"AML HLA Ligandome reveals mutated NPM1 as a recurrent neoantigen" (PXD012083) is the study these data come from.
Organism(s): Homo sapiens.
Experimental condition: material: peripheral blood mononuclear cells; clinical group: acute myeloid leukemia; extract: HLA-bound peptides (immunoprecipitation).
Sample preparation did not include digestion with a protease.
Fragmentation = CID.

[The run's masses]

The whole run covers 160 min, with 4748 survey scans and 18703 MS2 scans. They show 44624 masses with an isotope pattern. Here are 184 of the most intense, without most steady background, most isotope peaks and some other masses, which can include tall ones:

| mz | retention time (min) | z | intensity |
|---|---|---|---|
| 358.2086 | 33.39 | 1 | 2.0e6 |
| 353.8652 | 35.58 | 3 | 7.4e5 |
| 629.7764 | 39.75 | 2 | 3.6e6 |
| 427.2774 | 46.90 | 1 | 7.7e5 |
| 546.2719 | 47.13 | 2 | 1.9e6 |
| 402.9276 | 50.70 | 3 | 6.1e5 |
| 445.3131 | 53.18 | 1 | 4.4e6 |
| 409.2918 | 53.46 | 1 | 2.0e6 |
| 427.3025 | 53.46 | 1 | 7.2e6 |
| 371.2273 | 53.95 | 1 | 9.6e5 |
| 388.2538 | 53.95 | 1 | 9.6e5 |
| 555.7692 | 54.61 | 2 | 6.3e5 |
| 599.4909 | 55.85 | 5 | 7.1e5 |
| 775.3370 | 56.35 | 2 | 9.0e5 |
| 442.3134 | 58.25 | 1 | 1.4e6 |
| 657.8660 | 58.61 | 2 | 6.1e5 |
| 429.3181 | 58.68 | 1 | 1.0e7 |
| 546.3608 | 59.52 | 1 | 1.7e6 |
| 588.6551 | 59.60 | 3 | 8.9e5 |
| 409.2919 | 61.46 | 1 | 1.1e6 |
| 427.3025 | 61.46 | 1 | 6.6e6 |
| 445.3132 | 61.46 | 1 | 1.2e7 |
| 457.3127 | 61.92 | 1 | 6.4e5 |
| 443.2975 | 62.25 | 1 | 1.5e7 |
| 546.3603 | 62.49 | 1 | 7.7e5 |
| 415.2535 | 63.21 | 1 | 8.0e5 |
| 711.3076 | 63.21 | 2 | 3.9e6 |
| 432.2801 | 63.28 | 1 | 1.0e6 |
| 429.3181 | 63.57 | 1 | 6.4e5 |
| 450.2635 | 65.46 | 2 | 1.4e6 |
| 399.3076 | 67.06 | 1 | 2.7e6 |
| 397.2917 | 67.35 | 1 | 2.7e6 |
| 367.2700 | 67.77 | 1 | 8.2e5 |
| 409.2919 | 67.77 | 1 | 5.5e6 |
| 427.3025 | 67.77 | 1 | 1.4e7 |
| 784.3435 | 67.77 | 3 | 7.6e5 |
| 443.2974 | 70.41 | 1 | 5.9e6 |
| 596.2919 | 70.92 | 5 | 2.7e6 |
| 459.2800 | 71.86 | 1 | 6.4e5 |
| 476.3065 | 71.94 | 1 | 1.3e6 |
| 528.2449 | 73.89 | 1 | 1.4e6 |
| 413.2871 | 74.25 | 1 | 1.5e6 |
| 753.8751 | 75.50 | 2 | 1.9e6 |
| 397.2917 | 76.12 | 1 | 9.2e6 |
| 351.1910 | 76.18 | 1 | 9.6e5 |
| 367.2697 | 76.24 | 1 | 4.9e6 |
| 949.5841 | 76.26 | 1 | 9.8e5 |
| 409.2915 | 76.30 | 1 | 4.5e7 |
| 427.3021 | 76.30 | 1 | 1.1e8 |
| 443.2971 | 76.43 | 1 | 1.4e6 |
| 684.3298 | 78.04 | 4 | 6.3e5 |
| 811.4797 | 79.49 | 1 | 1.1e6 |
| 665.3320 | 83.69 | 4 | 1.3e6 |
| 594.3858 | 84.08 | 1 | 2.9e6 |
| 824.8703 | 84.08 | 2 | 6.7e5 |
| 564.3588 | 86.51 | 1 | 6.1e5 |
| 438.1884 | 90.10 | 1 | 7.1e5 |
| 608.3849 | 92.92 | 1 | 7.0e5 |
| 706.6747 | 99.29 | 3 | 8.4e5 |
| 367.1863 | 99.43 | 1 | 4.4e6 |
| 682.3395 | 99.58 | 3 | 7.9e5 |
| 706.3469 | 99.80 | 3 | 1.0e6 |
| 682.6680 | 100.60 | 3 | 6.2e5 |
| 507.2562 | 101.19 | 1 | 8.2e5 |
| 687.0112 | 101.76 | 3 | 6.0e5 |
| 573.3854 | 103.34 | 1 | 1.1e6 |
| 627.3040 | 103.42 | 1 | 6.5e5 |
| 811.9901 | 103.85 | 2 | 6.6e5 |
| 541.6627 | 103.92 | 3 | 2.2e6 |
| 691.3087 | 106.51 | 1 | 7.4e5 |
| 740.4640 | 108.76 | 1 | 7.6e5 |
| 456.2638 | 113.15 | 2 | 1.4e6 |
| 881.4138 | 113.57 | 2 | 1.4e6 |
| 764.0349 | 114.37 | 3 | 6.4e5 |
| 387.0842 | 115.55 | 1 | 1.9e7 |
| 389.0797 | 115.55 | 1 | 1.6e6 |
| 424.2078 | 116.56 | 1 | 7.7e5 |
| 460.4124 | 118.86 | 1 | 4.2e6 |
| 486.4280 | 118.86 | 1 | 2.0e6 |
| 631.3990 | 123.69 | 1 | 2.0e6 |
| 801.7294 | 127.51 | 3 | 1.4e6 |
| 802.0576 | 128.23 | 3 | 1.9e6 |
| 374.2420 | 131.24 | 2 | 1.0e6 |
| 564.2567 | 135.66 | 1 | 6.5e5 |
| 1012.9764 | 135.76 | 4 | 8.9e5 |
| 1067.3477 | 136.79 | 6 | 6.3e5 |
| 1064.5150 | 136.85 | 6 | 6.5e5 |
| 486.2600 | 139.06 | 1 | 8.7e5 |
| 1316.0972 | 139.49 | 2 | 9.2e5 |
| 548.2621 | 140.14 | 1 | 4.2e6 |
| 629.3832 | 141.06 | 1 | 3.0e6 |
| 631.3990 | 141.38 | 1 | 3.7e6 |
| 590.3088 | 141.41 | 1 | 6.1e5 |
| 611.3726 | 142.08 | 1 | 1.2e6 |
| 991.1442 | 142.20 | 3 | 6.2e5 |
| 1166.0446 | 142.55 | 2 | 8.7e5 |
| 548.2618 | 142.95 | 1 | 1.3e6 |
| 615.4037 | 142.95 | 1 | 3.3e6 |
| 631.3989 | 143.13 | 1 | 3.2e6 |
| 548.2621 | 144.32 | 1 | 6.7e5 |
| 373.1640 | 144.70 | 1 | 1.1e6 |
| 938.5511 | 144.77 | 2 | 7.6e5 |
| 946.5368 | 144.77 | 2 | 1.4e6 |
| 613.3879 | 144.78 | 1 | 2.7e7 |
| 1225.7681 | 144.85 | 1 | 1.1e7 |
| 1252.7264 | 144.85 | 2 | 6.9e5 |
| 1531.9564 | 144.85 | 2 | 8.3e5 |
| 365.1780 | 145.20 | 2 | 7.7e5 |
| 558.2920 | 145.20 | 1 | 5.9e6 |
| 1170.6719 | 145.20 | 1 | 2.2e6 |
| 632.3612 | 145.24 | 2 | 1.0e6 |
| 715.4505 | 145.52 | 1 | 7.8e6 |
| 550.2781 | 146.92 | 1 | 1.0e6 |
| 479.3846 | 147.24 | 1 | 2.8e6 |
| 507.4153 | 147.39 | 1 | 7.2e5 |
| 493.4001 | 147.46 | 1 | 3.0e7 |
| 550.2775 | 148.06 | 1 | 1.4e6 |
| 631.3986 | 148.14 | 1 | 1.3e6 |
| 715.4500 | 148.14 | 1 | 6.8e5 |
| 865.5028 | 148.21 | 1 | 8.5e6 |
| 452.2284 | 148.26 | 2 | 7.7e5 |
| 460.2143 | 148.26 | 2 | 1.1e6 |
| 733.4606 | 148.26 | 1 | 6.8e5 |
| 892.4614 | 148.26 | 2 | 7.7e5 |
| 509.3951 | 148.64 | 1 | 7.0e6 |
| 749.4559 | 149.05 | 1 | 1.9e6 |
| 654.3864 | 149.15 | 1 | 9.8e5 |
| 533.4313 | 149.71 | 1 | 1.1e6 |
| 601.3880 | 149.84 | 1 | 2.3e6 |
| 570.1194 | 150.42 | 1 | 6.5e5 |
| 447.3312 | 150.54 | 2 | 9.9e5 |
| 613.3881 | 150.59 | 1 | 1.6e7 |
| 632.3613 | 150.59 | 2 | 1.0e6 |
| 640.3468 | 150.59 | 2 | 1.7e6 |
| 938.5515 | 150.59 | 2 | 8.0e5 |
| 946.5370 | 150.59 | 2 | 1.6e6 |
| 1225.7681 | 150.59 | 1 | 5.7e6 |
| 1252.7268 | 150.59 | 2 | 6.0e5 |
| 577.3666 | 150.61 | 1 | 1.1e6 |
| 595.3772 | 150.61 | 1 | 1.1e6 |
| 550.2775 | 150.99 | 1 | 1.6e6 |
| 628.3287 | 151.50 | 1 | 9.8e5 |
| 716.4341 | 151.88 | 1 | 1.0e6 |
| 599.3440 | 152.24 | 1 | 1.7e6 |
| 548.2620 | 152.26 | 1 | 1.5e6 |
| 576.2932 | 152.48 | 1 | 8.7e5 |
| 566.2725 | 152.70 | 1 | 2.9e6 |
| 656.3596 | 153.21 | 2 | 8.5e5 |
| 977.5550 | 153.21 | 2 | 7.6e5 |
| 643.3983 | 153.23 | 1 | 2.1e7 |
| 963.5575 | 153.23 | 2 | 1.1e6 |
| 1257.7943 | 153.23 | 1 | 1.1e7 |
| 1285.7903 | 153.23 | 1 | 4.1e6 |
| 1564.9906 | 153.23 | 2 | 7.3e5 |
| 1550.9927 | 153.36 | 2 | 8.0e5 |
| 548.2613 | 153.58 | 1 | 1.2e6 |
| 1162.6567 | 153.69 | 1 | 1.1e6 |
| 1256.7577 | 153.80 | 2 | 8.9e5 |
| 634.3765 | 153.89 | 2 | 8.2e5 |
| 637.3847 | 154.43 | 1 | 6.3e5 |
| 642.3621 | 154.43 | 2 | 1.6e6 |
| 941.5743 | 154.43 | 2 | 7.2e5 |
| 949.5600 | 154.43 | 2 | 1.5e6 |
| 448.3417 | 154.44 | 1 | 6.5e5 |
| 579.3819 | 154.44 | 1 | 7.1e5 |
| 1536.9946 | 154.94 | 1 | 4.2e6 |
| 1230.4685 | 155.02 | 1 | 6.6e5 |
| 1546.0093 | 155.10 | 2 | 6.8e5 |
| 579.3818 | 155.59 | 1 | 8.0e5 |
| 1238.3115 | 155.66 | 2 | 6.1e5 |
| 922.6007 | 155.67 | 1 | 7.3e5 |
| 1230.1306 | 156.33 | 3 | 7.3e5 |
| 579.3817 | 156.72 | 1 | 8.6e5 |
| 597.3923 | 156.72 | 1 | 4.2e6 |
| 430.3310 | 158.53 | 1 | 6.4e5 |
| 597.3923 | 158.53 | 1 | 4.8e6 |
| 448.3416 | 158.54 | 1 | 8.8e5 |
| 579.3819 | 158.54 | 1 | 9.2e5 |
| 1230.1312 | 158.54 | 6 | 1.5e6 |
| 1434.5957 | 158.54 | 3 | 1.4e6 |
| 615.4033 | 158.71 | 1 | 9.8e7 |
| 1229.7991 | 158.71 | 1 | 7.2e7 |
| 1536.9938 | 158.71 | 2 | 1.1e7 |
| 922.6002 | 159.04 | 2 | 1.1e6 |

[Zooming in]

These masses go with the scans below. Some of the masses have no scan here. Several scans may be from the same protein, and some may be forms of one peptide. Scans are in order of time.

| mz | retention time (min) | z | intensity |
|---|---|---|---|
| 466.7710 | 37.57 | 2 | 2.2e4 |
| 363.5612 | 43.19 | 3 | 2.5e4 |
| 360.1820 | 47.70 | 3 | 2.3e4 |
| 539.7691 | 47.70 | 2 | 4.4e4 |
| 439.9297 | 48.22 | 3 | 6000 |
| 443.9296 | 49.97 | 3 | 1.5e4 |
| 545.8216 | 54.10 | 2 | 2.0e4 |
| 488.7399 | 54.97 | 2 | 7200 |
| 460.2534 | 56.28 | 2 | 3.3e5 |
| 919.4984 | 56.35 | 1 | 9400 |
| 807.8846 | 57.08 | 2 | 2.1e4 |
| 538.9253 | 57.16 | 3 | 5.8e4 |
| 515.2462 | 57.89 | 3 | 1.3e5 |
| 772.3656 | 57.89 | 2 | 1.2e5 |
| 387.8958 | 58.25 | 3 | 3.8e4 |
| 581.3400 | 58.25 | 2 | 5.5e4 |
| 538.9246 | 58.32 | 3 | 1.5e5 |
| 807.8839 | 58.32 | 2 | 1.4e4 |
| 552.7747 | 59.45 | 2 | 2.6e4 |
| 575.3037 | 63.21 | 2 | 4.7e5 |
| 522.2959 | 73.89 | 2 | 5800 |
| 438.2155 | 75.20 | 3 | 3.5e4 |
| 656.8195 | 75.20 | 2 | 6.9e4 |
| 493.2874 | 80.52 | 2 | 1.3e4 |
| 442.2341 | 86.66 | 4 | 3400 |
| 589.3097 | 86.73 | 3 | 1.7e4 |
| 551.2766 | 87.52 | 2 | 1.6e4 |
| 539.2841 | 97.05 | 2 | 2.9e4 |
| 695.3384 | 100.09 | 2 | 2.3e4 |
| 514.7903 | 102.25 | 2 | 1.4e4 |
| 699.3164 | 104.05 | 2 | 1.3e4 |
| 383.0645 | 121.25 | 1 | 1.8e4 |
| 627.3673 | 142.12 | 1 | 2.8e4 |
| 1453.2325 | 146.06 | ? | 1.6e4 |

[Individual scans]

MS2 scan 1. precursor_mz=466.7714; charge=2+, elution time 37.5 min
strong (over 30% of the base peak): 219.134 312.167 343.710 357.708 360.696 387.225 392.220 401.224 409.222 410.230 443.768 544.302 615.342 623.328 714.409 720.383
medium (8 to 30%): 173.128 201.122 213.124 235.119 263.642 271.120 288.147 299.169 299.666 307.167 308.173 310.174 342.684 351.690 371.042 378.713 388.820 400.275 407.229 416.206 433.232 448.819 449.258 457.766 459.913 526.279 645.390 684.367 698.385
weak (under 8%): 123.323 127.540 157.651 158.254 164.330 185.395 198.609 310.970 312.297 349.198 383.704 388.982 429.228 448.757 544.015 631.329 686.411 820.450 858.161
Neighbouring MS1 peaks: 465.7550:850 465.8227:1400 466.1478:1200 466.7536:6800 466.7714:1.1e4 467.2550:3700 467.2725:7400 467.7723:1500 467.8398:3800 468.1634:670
Candidate sequences: {"MRQKAVSL": "90%"}
Protein: Interferon alpha-inducible protein 6 (IFI6, P09912)
Identified fragments: b6 = 714.409, b6^2 = 357.708, y2 = 219.134, b7^2 = 401.224, b5 = 615.342, b4 = 544.302, b7-H2O^2 = 392.220, parent-H2O^2 = 457.766, b5-H2O^2 = 299.169, y2-H2O = 201.122, b5^2 = 308.173, b2 = 288.147, y6 = 645.390, b3 = 416.206, b2-NH3 = 271.120, b6-NH3^2 = 349.198, a6 = 686.411

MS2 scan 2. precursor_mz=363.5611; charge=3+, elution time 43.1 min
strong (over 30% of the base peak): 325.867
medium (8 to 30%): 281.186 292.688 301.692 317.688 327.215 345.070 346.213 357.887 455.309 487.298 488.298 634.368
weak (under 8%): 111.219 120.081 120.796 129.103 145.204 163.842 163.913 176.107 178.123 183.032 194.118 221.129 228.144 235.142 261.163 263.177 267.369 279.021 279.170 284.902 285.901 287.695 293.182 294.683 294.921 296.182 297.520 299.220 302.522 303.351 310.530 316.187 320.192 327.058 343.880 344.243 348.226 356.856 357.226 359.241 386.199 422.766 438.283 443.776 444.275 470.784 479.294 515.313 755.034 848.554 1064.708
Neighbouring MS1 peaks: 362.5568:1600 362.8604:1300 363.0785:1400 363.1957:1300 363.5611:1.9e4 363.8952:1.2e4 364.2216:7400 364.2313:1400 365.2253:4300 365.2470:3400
Candidate sequences: {"RAVKFQRAI": "99%"}
Protein: Large ribosomal subunit protein eL24 (RPL24, P83731)
Identified fragments: y4 = 487.298, b4 = 455.309, y5^2 = 317.688, b3 = 327.215, b5^2 = 301.692, b5-H2O^2 = 292.688, parent-NH3^3 = 357.887, y5 = 634.368, a3 = 299.220, y3 = 359.241, Imm-F = 120.081, b5-NH3^2 = 293.182, b7^2 13C = 444.275, b8-NH3^2 = 470.784, b7^2 = 443.776, b2 = 228.144, b8^2 = 479.294, b4-NH3 = 438.283

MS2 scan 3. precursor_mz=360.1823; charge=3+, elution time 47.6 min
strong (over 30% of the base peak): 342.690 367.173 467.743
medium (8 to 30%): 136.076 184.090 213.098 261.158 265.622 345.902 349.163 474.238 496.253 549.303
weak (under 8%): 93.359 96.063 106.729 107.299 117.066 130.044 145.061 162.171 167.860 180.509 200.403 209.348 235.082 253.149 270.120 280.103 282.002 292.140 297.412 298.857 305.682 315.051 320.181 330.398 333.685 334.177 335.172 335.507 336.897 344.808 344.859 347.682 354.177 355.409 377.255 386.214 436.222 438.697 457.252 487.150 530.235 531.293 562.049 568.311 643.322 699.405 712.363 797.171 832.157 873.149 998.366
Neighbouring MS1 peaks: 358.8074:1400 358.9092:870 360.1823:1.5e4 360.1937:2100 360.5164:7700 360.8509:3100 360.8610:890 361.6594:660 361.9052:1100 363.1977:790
Candidate sequences: {"SGYKIYPGHG": "99%"}
Protein: Large ribosomal subunit protein eL24 (RPL24, P83731)
Identified fragments: y4 = 367.173, y8^2 = 467.743, y9^2 = 496.253, b5 = 549.303, y4^2 = 184.090, y4-H2O = 349.163, Imm-Y = 136.076, y2 = 213.098, y5^2 = 265.622, y5 = 530.235, parent-H2O^3 = 354.177, PGH internal = 292.140, b6-H2O^2 = 347.682, b6 = 712.363, b2 = 145.061, y7^2 = 386.214, y3 = 270.120, b4 = 436.222, a2 = 117.066, b5-H2O = 531.293, y6 = 643.322, YKIY internal = 568.311

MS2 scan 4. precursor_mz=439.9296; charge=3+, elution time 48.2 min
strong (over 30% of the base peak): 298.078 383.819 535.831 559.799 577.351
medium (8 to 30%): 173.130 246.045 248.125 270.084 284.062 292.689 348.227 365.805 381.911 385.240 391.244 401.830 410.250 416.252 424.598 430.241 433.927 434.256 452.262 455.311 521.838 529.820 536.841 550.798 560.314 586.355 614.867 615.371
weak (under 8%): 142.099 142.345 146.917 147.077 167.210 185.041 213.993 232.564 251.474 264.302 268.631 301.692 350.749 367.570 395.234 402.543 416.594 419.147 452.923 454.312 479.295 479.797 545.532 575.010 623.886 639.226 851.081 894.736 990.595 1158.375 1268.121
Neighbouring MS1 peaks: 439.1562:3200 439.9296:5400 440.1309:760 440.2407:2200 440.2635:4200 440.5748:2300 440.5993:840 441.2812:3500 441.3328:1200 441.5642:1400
Compared with scan 2, this peptide measures about 229.11 Da heavier. The peaks in common include scan 2's b4, b5^2 and b8^2.
Candidate sequences: {"RAVKFQRAITGA": "99%"}
Protein: Large ribosomal subunit protein eL24 (RPL24, P83731)
Identified fragments: b9^2 = 535.831, b10-H2O^2 = 577.351, b10^2 = 586.355, b11^2 13C = 615.371, b11^2 = 614.867, parent-H2O^3 = 433.927, b4 = 455.311, y3 = 248.125, parent-NH3^3 = 434.256, b5-H2O^2 = 292.689, b8^2 13C = 479.797, b5^2 = 301.692, b8^2 = 479.295, y2 = 147.077

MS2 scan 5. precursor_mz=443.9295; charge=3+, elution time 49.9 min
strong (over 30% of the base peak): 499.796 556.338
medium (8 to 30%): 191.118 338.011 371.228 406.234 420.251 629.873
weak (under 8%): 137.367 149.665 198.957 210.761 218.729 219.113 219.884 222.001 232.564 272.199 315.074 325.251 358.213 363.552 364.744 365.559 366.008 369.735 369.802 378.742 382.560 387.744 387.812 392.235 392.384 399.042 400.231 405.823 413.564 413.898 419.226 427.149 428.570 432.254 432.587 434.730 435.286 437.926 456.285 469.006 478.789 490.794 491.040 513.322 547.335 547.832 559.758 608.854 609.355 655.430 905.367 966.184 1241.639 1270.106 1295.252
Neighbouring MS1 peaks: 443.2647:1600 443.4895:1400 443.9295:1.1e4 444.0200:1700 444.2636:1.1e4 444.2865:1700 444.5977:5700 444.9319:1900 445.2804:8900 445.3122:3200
Candidate sequences: {"AFLSKRNPRQI": "99%"}
Protein: Large ribosomal subunit protein eL24 (RPL24, P83731)
Identified fragments: y9^2 = 556.338, y8^2 = 499.796, a2 = 191.118, y9^3 = 371.228, y10^3 = 420.251, y10^2 = 629.873, b2 = 219.113, y9-NH3^2 = 547.832, y7^2 = 456.285, parent-H2O^3 = 437.926, y6^2 = 392.235, b7-H2O^2 = 400.231, y8-H2O^2 = 490.794, b4 = 419.226, y9-H2O^2 = 547.335, y4 = 513.322

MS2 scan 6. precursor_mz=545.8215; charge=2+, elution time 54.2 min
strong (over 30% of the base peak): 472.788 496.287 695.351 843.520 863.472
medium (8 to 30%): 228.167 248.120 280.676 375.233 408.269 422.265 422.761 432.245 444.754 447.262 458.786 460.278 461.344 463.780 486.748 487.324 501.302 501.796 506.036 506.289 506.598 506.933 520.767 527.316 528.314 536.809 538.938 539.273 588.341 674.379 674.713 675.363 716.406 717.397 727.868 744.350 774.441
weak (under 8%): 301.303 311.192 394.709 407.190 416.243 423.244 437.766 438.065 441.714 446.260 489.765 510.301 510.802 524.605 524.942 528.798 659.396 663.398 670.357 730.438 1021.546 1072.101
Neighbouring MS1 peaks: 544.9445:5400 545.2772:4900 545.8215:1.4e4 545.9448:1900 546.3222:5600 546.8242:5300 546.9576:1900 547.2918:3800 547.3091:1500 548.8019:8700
Compared with scan 4, the neutral mass is about 227.14 Da lighter. The peaks in common include scan 4's y3. Shifted by that mass, divided by the ion's charge: that scan's b4 to 228.167 (b2 here), b9^2 to 422.265 (b7^2 here), b10^2 to 472.788 (b8^2 here), b11^2 to 501.302 (b9^2 here).
Candidate sequences: {"VKFQRAITGA": "99%"}
Protein: Large ribosomal subunit protein eL24 (RPL24, P83731)
Identified fragments: y8 = 863.472, b8^2 = 472.788, y9^2 = 496.287, b7 = 843.520, b9^2 = 501.302, b7^2 = 422.265, y7 = 716.406, b8-H2O^2 = 463.780, parent-H2O^2 = 536.809, y3 = 248.120, y6 = 588.341, b3 = 375.233, b2 = 228.167, y5 = 432.245, b5 = 659.396, b6 = 730.438

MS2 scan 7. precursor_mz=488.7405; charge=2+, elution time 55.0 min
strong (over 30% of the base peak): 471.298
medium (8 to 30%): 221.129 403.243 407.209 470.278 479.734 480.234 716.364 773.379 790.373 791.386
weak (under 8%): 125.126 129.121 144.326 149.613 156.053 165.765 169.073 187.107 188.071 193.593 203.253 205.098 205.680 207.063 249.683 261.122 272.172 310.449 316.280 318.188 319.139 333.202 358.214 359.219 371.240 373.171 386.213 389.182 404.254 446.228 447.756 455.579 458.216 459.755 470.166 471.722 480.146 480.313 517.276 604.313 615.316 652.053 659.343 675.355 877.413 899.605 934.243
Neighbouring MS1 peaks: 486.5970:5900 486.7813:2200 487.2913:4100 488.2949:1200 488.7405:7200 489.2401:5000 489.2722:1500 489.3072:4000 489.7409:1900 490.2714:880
Candidate sequences: {"VSDASKPSW": "99%"}
Protein: tRNA (guanine(10)-N(2))-methyltransferase TRMT11 (TRMT11, Q7Z4G4)
Identified fragments: parent-NH3^2 = 480.234, parent-H2O^2 = 479.734, y7 = 790.373, y5 = 604.313, y1 = 205.098, y6 = 675.355, y8 = 877.413, y4 = 517.276, y3 = 389.182, b4 = 373.171, b2 = 187.107

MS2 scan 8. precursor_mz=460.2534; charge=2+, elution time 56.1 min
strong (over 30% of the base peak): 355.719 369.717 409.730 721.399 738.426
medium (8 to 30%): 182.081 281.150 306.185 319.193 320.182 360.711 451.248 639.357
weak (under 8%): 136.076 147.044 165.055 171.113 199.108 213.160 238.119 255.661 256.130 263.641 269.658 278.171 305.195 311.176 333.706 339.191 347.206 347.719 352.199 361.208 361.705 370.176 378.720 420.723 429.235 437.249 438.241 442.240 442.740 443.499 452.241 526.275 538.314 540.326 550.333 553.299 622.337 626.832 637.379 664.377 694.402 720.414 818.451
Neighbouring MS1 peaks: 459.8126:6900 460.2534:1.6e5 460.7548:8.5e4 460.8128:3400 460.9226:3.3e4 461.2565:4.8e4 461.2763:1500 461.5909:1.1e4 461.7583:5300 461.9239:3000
Candidate sequences: {"TPGNRIVY": "99%"}
Protein: Large ribosomal subunit protein eL34 (RPL34, P49207)
Identified fragments: y7^2 = 409.730, b7^2 = 369.717, b7 = 738.426, y6 = 721.399, b6 = 639.357, parent-H2O^2 = 451.248, b7-H2O^2 = 360.711, b6^2 = 320.182, y1 = 182.081, y2 = 281.150, b2 = 199.108, a2 = 171.113, y7 = 818.451, y5 = 664.377, b5 = 526.275, PGNRIV internal = 637.379, y4 = 550.333, PGNRI internal = 538.314, b6-H2O^2 = 311.176, Imm-Y = 136.076, b7-H2O = 720.414, b4 = 370.176, b3 = 256.130, b3-H2O = 238.119, IV internal = 213.160, b5^2 = 263.641, b6-NH3 = 622.337

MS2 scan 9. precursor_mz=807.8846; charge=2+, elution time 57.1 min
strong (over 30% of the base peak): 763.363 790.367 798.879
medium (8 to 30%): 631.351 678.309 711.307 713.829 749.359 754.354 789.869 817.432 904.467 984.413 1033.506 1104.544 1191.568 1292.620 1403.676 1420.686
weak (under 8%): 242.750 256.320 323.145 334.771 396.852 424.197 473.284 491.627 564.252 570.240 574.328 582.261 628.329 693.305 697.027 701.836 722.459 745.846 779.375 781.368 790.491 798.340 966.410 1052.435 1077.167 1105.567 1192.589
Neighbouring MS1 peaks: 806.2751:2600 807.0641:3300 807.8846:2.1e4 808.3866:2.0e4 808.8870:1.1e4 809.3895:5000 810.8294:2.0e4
Candidate sequences: {"GHQTSAESWGTGRAVA": "99%"}
Protein: Large ribosomal subunit protein uL4 (RPL4, P36578)
Identified fragments: b15^2 = 763.363, parent-H2O^2 = 798.879, y7 = 631.351, b14^2 = 713.829, y14 = 1420.686, y9 = 904.467, y13 = 1292.620, y10 = 1033.506, y12 = 1191.568, b15-H2O^2 = 754.354, b7 = 711.307, b13^2 = 678.309, y11 = 1104.544, y8 = 817.432, y14-NH3 = 1403.676, b9 = 984.413, y5 = 473.284, b3 = 323.145, b6 = 582.261, b9-H2O = 966.410, b6-H2O = 564.252, y15^2 = 779.375, b8 = 798.340, y6 = 574.328, y14-H2O^2 = 701.836, b4 = 424.197, b7-H2O = 693.305

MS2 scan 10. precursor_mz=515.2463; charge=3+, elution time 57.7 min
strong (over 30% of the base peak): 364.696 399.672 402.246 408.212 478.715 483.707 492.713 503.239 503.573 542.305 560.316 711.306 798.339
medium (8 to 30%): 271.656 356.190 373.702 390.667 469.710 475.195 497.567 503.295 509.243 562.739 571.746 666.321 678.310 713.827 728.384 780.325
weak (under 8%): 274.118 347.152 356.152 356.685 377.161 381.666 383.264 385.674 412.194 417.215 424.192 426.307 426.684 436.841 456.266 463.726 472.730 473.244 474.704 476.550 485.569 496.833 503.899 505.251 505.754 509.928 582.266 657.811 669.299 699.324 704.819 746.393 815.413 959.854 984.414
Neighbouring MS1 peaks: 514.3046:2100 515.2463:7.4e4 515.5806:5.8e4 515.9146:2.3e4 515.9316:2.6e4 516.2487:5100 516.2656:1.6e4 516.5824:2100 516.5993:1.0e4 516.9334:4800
Relative to scan 9, the neutral mass is about 71.04 Da lighter. Recurring here: scan 9's b4, b6, b7, b8, b9, b13^2 and b14^2. Moved by the same mass: scan 9's y5 to 402.246 (y4 here), y6 to 503.295 (y5 here), y7 to 560.316 (y6 here), y8 to 746.393 (y7 here).
Candidate sequences: {"GHQTSAESWGTGRAV": "99%"}
Protein: Large ribosomal subunit protein uL4 (RPL4, P36578)
Identified fragments: y6-H2O = 542.305, b9^2 = 492.713, y6 = 560.316, b9-H2O^2 = 483.707, y8-H2O^2 = 408.212, y7-H2O^2 = 364.696, b8 = 798.339, b7 = 711.306, y4 = 402.246, b8^2 = 399.672, b14^2 = 713.827, b11^2 = 571.746, y6-H2O^2 = 271.656, y7-H2O = 728.384, parent-H2O^3 = 509.243, y5 = 503.295, b13^2 = 678.310, b8-H2O^2 = 390.667, y13-H2O^2 = 666.321, y7^2 = 373.702, b11-H2O^2 = 562.739, b8-H2O = 780.325, b6 = 582.266, y8^2 = 417.215, y8-H2O = 815.413, y9-H2O^2 = 472.730, SW internal = 274.118, y7 = 746.393, b7-H2O^2 = 347.152, b14-H2O^2 = 704.819, b9 = 984.414, b13-H2O^2 = 669.299, b4 = 424.192

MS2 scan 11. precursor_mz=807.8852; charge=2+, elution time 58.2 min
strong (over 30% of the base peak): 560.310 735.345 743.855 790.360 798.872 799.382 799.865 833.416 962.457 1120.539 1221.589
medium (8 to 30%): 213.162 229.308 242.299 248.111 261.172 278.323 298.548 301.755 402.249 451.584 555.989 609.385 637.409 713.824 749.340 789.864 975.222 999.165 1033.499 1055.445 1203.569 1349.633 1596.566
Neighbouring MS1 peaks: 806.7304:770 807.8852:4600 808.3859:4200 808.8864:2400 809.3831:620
Compared with scan 10, this peptide measures about 71.04 Da heavier. Recurring here: scan 10's y4 and y6. Moved by the same mass, divided by the ion's charge: that scan's b9 to 1055.445 (b10 here), b13^2 to 713.824 (b14^2 here), b14^2 to 749.340 (b15^2 here).
Candidate sequences: {"AGHQTSAESWGTGRAV": "99%"}
Protein: Large ribosomal subunit protein uL4 (RPL4, P36578)
Identified fragments: y14^2 = 743.855, parent-NH3^2 = 799.382, y12 = 1221.589, y11 = 1120.539, y8 = 833.416, parent-H2O^2 = 798.872, y9 = 962.457, y14-NH3^2 = 735.345, y6 = 560.310, b14^2 = 713.824, b15^2 = 749.340, y10 = 1033.499, y4 = 402.249, y13 = 1349.633, y12-H2O = 1203.569, b10 = 1055.445, b3-H2O = 248.111

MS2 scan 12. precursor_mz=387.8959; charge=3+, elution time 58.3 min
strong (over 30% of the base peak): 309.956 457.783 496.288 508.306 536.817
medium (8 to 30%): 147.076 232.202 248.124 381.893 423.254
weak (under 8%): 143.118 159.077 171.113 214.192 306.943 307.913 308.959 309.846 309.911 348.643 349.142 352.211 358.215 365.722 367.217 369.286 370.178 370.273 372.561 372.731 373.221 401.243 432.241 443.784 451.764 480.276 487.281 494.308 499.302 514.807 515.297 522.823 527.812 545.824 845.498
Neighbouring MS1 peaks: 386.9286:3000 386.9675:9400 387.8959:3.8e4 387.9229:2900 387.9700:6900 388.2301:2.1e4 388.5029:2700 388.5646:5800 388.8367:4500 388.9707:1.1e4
Against scan 6, this peptide measures about 71.04 Da heavier. The peaks in common include scan 6's y3, y5 and y9^2. Shifted by that mass, divided by the ion's charge: that scan's b7^2 to 457.783 (b8^2 here), b8^2 to 508.306 (b9^2 here), b9^2 to 536.817 (b10^2 here).
Candidate sequences: {"AVKFQRAITGA": "99%"}
Protein: Large ribosomal subunit protein eL24 (RPL24, P83731)
Identified fragments: b10^2 = 536.817, b9^2 = 508.306, y9^2 = 496.288, b8^2 = 457.783, y3 = 248.124, parent-H2O^3 = 381.893, y2 = 147.076, b9-H2O^2 = 499.302, b10-H2O^2 = 527.812, y10^2 = 545.824, a2 = 143.118, b2 = 171.113, TG internal = 159.077, b6^2 = 365.722, b7^2 = 401.243, y5 = 432.241, y9-H2O^2 = 487.281

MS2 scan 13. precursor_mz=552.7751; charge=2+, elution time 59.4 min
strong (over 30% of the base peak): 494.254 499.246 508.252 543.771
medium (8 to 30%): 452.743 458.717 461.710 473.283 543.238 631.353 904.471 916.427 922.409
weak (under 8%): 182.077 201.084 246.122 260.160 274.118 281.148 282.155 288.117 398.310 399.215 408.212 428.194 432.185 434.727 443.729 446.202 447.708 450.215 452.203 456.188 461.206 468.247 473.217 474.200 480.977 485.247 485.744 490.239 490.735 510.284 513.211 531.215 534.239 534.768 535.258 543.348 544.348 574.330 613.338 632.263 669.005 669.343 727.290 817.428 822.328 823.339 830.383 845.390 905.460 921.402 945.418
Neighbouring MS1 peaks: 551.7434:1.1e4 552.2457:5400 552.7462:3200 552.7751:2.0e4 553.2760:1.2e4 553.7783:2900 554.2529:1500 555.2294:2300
Relative to scan 9, this peptide measures about 510.22 Da lighter. Recurring here: that scan's y5, y6, y7, y8 and y9. Moved by the same mass, divided by the ion's charge: that scan's b7 to 201.084 (b2 here), b8 to 288.117 (b3 here), b9 to 474.200 (b4 here), b14^2 to 458.717 (b9^2 here), b15^2 to 508.252 (b10^2 here).
Candidate sequences: {"AESWGTGRAVA": "99%"}
Protein: Large ribosomal subunit protein uL4 (RPL4, P36578)
Identified fragments: b10^2 = 508.252, parent-H2O^2 = 543.771, b10-H2O^2 = 499.246, y7 = 631.353, b9^2 = 458.717, b9 = 916.427, y9^2 = 452.743, y5 = 473.283, y9 = 904.471, y9-H2O^2 = 443.729, y6 = 574.330, b4-H2O = 456.188, b4 = 474.200, y8 = 817.428, a4 = 446.202, b8 = 845.390, SW internal = 274.118, b5 = 531.215, b3 = 288.117, y3 = 260.160, b2 = 201.084, y7-H2O = 613.338, b5-H2O = 513.211, b6 = 632.263, SW-CO internal = 246.122, SWGT internal = 432.185

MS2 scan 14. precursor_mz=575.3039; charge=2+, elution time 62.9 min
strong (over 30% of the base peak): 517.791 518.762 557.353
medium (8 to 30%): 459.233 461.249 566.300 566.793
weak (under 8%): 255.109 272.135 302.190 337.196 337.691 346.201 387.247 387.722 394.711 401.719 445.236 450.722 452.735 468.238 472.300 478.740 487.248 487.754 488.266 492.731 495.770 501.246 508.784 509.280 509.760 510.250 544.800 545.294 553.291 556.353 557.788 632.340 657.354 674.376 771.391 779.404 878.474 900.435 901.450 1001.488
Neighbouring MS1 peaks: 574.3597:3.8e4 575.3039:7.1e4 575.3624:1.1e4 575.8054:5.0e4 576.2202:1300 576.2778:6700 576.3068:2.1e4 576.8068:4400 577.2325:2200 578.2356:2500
Candidate sequences: {"DRVFRNETL": "99%"}
Protein: Phenylalanine--tRNA ligase alpha subunit (FARSA, Q9Y285)
Identified fragments: y8^2 = 517.791, parent-NH3^2 = 566.793, b7^2 = 459.233, parent-H2O^2 = 566.300, b8^2 = 509.760, y7 = 878.474, b7-NH3 = 900.435, y8-NH3^2 = 509.280, b6^2 = 394.711, y6 = 779.404, b2-NH3 = 255.109, b5^2 = 337.691, b4-NH3 = 501.246, b7-NH3^2 = 450.722, y5 = 632.340, b2 = 272.135, y8-H2O^2 = 508.784, b8-NH3 = 1001.488, b6-NH3 = 771.391, b5 = 674.376

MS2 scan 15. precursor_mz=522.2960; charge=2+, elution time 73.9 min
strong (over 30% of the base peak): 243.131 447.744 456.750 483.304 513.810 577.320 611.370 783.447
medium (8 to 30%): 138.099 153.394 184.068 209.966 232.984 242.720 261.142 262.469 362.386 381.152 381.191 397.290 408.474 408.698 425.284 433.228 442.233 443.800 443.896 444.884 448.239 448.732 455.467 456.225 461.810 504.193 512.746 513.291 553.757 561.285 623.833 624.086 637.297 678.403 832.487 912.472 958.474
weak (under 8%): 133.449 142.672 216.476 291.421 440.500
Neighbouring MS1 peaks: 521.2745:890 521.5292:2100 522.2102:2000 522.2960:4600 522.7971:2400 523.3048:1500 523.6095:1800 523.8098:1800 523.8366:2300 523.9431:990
Candidate sequences: {"NRLVQTAEL": "90%"}
Protein: Glia maturation factor gamma (GMFG, O60234)
Identified fragments: b8^2 = 456.750, b7 = 783.447, b5 = 611.370, b4 = 483.304, b8-H2O^2 = 447.744, y2-H2O = 243.131, y5 = 561.285, parent-H2O^2 = 513.291, b8 = 912.472, y4 = 433.228, y2 = 261.142, b8-NH3^2 = 448.239

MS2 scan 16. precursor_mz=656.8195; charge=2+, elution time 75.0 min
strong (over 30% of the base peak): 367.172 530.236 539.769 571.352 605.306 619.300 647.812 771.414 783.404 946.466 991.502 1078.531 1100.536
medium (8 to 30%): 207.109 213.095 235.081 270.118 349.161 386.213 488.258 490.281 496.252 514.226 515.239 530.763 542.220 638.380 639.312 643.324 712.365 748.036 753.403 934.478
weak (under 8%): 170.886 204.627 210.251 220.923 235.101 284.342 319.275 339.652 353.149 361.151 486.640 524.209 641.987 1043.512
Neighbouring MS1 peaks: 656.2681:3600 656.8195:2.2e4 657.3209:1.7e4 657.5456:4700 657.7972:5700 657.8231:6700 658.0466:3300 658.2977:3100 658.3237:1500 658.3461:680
Compared with scan 3, this peptide measures about 234.10 Da heavier. Recurring here: that scan's y2, y3, y4, y5, y6, y7^2 and y9^2. Shifted by that mass: that scan's b5 to 783.404 (b7 here), b6 to 946.466 (b8 here).
Candidate sequences: {"SFSGYKIYPGHG": "99%"}
Protein: Large ribosomal subunit protein eL24 (RPL24, P83731)
Identified fragments: parent-H2O^2 = 647.812, b8 = 946.466, y4 = 367.172, y10^2 = 539.769, b11^2 = 619.300, y7 = 771.414, y5 = 530.236, b7 = 783.404, b10 = 1100.536, y10 = 1078.531, y9 = 991.502, y6 = 643.324, b5 = 542.220, y4-H2O = 349.161, a5 = 514.226, y10-H2O^2 = 530.763, y8 = 934.478, y2 = 213.095, y9^2 = 496.252, y7^2 = 386.213, y3 = 270.118, b5-H2O = 524.209, b9 = 1043.512, b4-H2O = 361.151

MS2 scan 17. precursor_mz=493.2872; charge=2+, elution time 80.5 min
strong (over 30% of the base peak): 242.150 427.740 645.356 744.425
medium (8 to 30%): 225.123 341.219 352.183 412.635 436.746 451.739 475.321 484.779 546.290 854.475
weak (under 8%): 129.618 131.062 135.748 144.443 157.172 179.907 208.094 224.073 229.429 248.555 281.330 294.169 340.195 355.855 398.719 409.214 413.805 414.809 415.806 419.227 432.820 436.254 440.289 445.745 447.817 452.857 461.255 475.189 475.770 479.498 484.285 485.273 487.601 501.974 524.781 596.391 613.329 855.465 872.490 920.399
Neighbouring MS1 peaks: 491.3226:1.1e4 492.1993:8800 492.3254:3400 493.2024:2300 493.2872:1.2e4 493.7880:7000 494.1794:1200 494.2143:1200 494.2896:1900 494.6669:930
Candidate sequences: {"IQVVREEL": "99%"}
Protein: Signal recognition particle subunit SRP68 (SRP68, Q9UHB9)
Identified fragments: y6 = 744.425, b2 = 242.150, b7^2 = 427.740, y5 = 645.356, parent-NH3^2 = 484.779, b3 = 341.219, b2-NH3 = 225.123, b7 = 854.475, y7^2 = 436.746, y4 = 546.290, parent-H2O^2 = 484.285, b4 = 440.289, b5 = 596.391, y7 = 872.490, y7-NH3 = 855.465, b7-NH3^2 = 419.227

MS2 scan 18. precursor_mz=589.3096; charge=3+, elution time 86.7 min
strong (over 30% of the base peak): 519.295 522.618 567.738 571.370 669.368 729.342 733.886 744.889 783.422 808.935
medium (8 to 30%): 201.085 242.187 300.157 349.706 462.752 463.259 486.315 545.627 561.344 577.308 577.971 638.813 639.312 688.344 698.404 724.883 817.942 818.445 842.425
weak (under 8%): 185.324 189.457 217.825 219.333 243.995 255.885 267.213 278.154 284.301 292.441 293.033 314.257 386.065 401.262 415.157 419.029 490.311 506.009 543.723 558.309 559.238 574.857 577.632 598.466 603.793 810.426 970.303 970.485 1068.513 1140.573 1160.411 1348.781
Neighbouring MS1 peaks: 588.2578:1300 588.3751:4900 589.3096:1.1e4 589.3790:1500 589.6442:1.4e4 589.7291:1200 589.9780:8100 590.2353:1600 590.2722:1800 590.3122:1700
Candidate sequences: {"AEVEGKDLPEHAVLKM": "99%"}
Protein: Heterogeneous nuclear ribonucleoprotein U (HNRNPU, Q00839)
Identified fragments: y9^2 = 519.295, b7 = 729.342, y14^2 = 783.422, y14^3 = 522.618, b14^2 = 744.889, y12^2 = 669.368, b15^2 = 808.935, y13^2 = 733.886, b13^2 = 688.344, y13-H2O^2 = 724.883, y6^2 = 349.706, y8^2 = 462.752, y6 = 698.404, y5 = 561.344, b12^2 13C = 639.312, b8 = 842.425, b12^2 = 638.813, b2 = 201.085, b3 = 300.157, LK internal = 242.187, y2 = 278.154, y4 = 490.311, b10 = 1068.513, y7-NH3 = 810.426

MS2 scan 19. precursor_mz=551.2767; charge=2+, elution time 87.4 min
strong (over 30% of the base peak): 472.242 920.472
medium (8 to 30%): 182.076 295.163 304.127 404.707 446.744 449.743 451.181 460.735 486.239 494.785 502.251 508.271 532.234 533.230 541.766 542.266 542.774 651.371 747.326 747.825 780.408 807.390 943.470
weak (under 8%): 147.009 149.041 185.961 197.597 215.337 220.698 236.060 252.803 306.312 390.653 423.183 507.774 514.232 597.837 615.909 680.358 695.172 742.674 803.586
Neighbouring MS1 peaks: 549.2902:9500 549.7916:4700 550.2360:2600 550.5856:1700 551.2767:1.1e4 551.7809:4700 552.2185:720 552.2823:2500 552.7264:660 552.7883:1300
Candidate sequences: {"ASYEVKELY": "99%"}
Protein: Bifunctional 3'-phosphoadenosine 5'-phosphosulfate synthase 1 (PAPSS1, O43252)
Identified fragments: b8 = 920.472, y7^2 = 472.242, y5 = 651.371, parent-NH3^2 = 542.774, parent-H2O^2 = 542.266, b7 = 807.390, y6 = 780.408, y7 = 943.470, b4 = 451.181, b8^2 = 460.735, b3-H2O = 304.127, b5-H2O = 532.234, y2 = 295.163

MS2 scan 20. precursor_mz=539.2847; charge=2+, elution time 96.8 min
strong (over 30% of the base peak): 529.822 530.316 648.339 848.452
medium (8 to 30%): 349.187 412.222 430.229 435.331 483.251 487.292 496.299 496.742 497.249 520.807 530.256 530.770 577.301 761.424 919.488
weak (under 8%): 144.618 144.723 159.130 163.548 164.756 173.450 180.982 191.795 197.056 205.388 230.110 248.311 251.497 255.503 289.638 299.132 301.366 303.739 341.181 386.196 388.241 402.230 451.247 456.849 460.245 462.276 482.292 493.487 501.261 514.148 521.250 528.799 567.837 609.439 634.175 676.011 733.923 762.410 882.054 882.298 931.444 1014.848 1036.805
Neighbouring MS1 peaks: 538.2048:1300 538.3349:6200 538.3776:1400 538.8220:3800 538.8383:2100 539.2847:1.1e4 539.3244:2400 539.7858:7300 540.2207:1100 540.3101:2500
Candidate sequences: {"TGASLADIMAK": "99%"}
Protein: Large ribosomal subunit protein eL24 (RPL24, P83731)
Identified fragments: y6 = 648.339, y8 = 848.452, parent-NH3^2 = 530.770, y7 = 761.424, y5 = 577.301, b5-H2O = 412.222, b5 = 430.229, y9 = 919.488, y3 = 349.187, b6-H2O = 483.251, b4-H2O = 299.132, b3 = 230.110, b6 = 501.261, b10 = 931.444, y9^2 = 460.245, y4 = 462.276, y9-H2O^2 = 451.247

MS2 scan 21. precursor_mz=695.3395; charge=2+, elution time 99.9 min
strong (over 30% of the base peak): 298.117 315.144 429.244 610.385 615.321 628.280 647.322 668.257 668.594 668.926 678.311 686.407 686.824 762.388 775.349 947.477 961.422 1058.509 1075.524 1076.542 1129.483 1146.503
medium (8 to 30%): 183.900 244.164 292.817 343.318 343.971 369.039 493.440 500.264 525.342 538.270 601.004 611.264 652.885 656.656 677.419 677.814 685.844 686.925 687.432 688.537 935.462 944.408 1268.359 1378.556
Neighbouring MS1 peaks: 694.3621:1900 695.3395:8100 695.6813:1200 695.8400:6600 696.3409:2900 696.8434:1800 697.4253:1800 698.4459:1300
Candidate sequences: {"WQQGQFWGQKP": "99%"}
Protein: Heterogeneous nuclear ribonucleoprotein U (HNRNPU, Q00839)
Identified fragments: parent-NH3^2 = 686.824, y9 = 1075.524, y8 = 947.477, b9 = 1146.503, y4 = 429.244, y5 = 615.321, b2-NH3 = 298.117, b7 = 961.422, b2 = 315.144, b6 = 775.349, y6 = 762.388, y9-NH3 = 1058.509, b5 = 628.280, b9-NH3 = 1129.483, y2 = 244.164, y9^2 = 538.270, b7-NH3 = 944.408

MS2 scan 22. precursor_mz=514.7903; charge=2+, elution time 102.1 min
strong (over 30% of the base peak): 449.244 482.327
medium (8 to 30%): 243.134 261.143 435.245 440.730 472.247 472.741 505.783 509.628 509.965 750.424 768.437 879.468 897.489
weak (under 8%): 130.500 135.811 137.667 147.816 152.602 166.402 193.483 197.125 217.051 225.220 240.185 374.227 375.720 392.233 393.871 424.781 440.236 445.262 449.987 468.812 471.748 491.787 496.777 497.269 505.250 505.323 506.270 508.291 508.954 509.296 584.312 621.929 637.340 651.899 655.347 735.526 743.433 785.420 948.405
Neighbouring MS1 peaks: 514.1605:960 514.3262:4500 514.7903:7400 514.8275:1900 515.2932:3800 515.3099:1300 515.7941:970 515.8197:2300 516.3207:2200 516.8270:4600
Candidate sequences: {"ERLGQALEL": "95%"}
Protein: Aldehyde dehydrogenase family 16 member A1 (ALDH16A1, Q8IZ83)
Identified fragments: b8^2 = 449.244, b7 = 768.437, y2-H2O = 243.134, parent-H2O^2 = 505.783, b8 = 897.489, b8-NH3^2 = 440.730, b7-H2O = 750.424, b8-H2O = 879.468, y2 = 261.143, b8-H2O^2 = 440.236, b6-H2O = 637.340, parent-NH3^2 = 506.270, y4 = 445.262, b6 = 655.347, y7 = 743.433, b5 = 584.312, y3 = 374.227, b7-H2O^2 = 375.720

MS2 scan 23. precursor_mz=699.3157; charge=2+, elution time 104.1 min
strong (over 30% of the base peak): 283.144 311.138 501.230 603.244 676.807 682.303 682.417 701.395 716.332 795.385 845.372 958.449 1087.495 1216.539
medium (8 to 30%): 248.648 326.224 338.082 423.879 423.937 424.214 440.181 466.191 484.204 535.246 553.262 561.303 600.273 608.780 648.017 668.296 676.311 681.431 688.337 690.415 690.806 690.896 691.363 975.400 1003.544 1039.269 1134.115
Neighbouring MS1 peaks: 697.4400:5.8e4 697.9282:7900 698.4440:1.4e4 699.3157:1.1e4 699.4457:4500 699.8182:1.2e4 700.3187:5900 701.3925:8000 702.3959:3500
Candidate sequences: {"YFEYIEENKY": "99%"}
Protein: Heterogeneous nuclear ribonucleoprotein U (HNRNPU, Q00839)
Identified fragments: y8 = 1087.495, y5 = 682.303, a2 = 283.144, b9 = 1216.539, b5 = 716.332, y7 = 958.449, b6 = 845.372, b4 = 603.244, y6 = 795.385, b2 = 311.138, EENK internal = 501.230, parent-NH3^2 = 690.806, y4 = 553.262, b3 = 440.181, b9^2 = 608.780, y3 = 424.214, b9-NH3^2 = 600.273, a5 = 688.337, y4-H2O = 535.246

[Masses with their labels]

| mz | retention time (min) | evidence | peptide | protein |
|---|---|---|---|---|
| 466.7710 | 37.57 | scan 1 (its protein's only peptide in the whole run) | MRQKAVSL | IFI6 (rests on one peptide) |
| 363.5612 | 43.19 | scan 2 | RAVKFQRAI | RPL24 |
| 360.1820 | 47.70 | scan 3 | SGYKIYPGHG | RPL24 |
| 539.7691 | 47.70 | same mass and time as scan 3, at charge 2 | SGYKIYPGHG | RPL24 |
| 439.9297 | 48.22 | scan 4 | RAVKFQRAITGA | RPL24 |
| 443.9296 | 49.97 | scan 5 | AFLSKRNPRQI | RPL24 |
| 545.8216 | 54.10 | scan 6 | VKFQRAITGA | RPL24 |
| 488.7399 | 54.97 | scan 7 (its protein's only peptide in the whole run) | VSDASKPSW | TRMT11 (rests on one peptide) |
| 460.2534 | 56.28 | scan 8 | TPGNRIVY | RPL34 |
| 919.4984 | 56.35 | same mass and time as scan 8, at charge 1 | TPGNRIVY | RPL34 |
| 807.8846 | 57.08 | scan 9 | GHQTSAESWGTGRAVA | RPL4 |
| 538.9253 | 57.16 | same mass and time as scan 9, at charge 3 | GHQTSAESWGTGRAVA | RPL4 |
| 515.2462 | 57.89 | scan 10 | GHQTSAESWGTGRAV | RPL4 |
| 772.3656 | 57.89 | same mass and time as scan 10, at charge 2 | GHQTSAESWGTGRAV | RPL4 |
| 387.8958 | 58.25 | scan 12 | AVKFQRAITGA | RPL24 |
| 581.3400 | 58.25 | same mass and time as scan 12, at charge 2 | AVKFQRAITGA | RPL24 |
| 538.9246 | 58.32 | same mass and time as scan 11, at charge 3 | AGHQTSAESWGTGRAV | RPL4 |
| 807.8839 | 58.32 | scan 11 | AGHQTSAESWGTGRAV | RPL4 |
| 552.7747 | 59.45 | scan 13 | AESWGTGRAVA | RPL4 |
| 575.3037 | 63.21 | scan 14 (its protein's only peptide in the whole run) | DRVFRNETL | FARSA (rests on one peptide) |
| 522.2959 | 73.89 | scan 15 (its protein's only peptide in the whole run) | NRLVQTAEL | GMFG (rests on one peptide) |
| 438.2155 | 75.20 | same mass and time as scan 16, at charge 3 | SFSGYKIYPGHG | RPL24 |
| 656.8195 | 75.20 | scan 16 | SFSGYKIYPGHG | RPL24 |
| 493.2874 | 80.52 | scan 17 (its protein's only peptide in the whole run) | IQVVREEL | SRP68 (rests on one peptide) |
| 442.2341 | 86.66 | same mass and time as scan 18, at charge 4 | AEVEGKDLPEHAVLKM | HNRNPU |
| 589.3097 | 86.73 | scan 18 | AEVEGKDLPEHAVLKM | HNRNPU |
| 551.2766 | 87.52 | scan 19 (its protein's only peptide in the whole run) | ASYEVKELY | PAPSS1 (rests on one peptide) |
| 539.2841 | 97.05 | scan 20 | TGASLADIMAK | RPL24 |
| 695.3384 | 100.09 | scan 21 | WQQGQFWGQKP | HNRNPU |
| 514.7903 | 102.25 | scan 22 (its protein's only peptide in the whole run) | ERLGQALEL | ALDH16A1 (rests on one peptide) |
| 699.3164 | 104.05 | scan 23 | YFEYIEENKY | HNRNPU |
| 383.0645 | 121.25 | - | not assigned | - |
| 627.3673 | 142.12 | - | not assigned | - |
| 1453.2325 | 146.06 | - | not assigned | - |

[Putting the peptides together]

- Scans 2, 3, 4, 5, 6, 12, 16 and 20: 8 peptides of Large ribosomal subunit protein eL24 (RPL24, P83731). These scans cover residues 7-18, 39-49 and 74-93 of its 157 residues.
- Scans 9, 10, 11 and 13: 4 peptides of Large ribosomal subunit protein uL4 (RPL4, P36578). These scans cover residues 58-74 of its 427 residues.
- Scans 18, 21 and 23: 3 peptides of Heterogeneous nuclear ribonucleoprotein U (HNRNPU, Q00839). These scans cover residues 257-266, 621-636 and 805-815 of its 825 residues.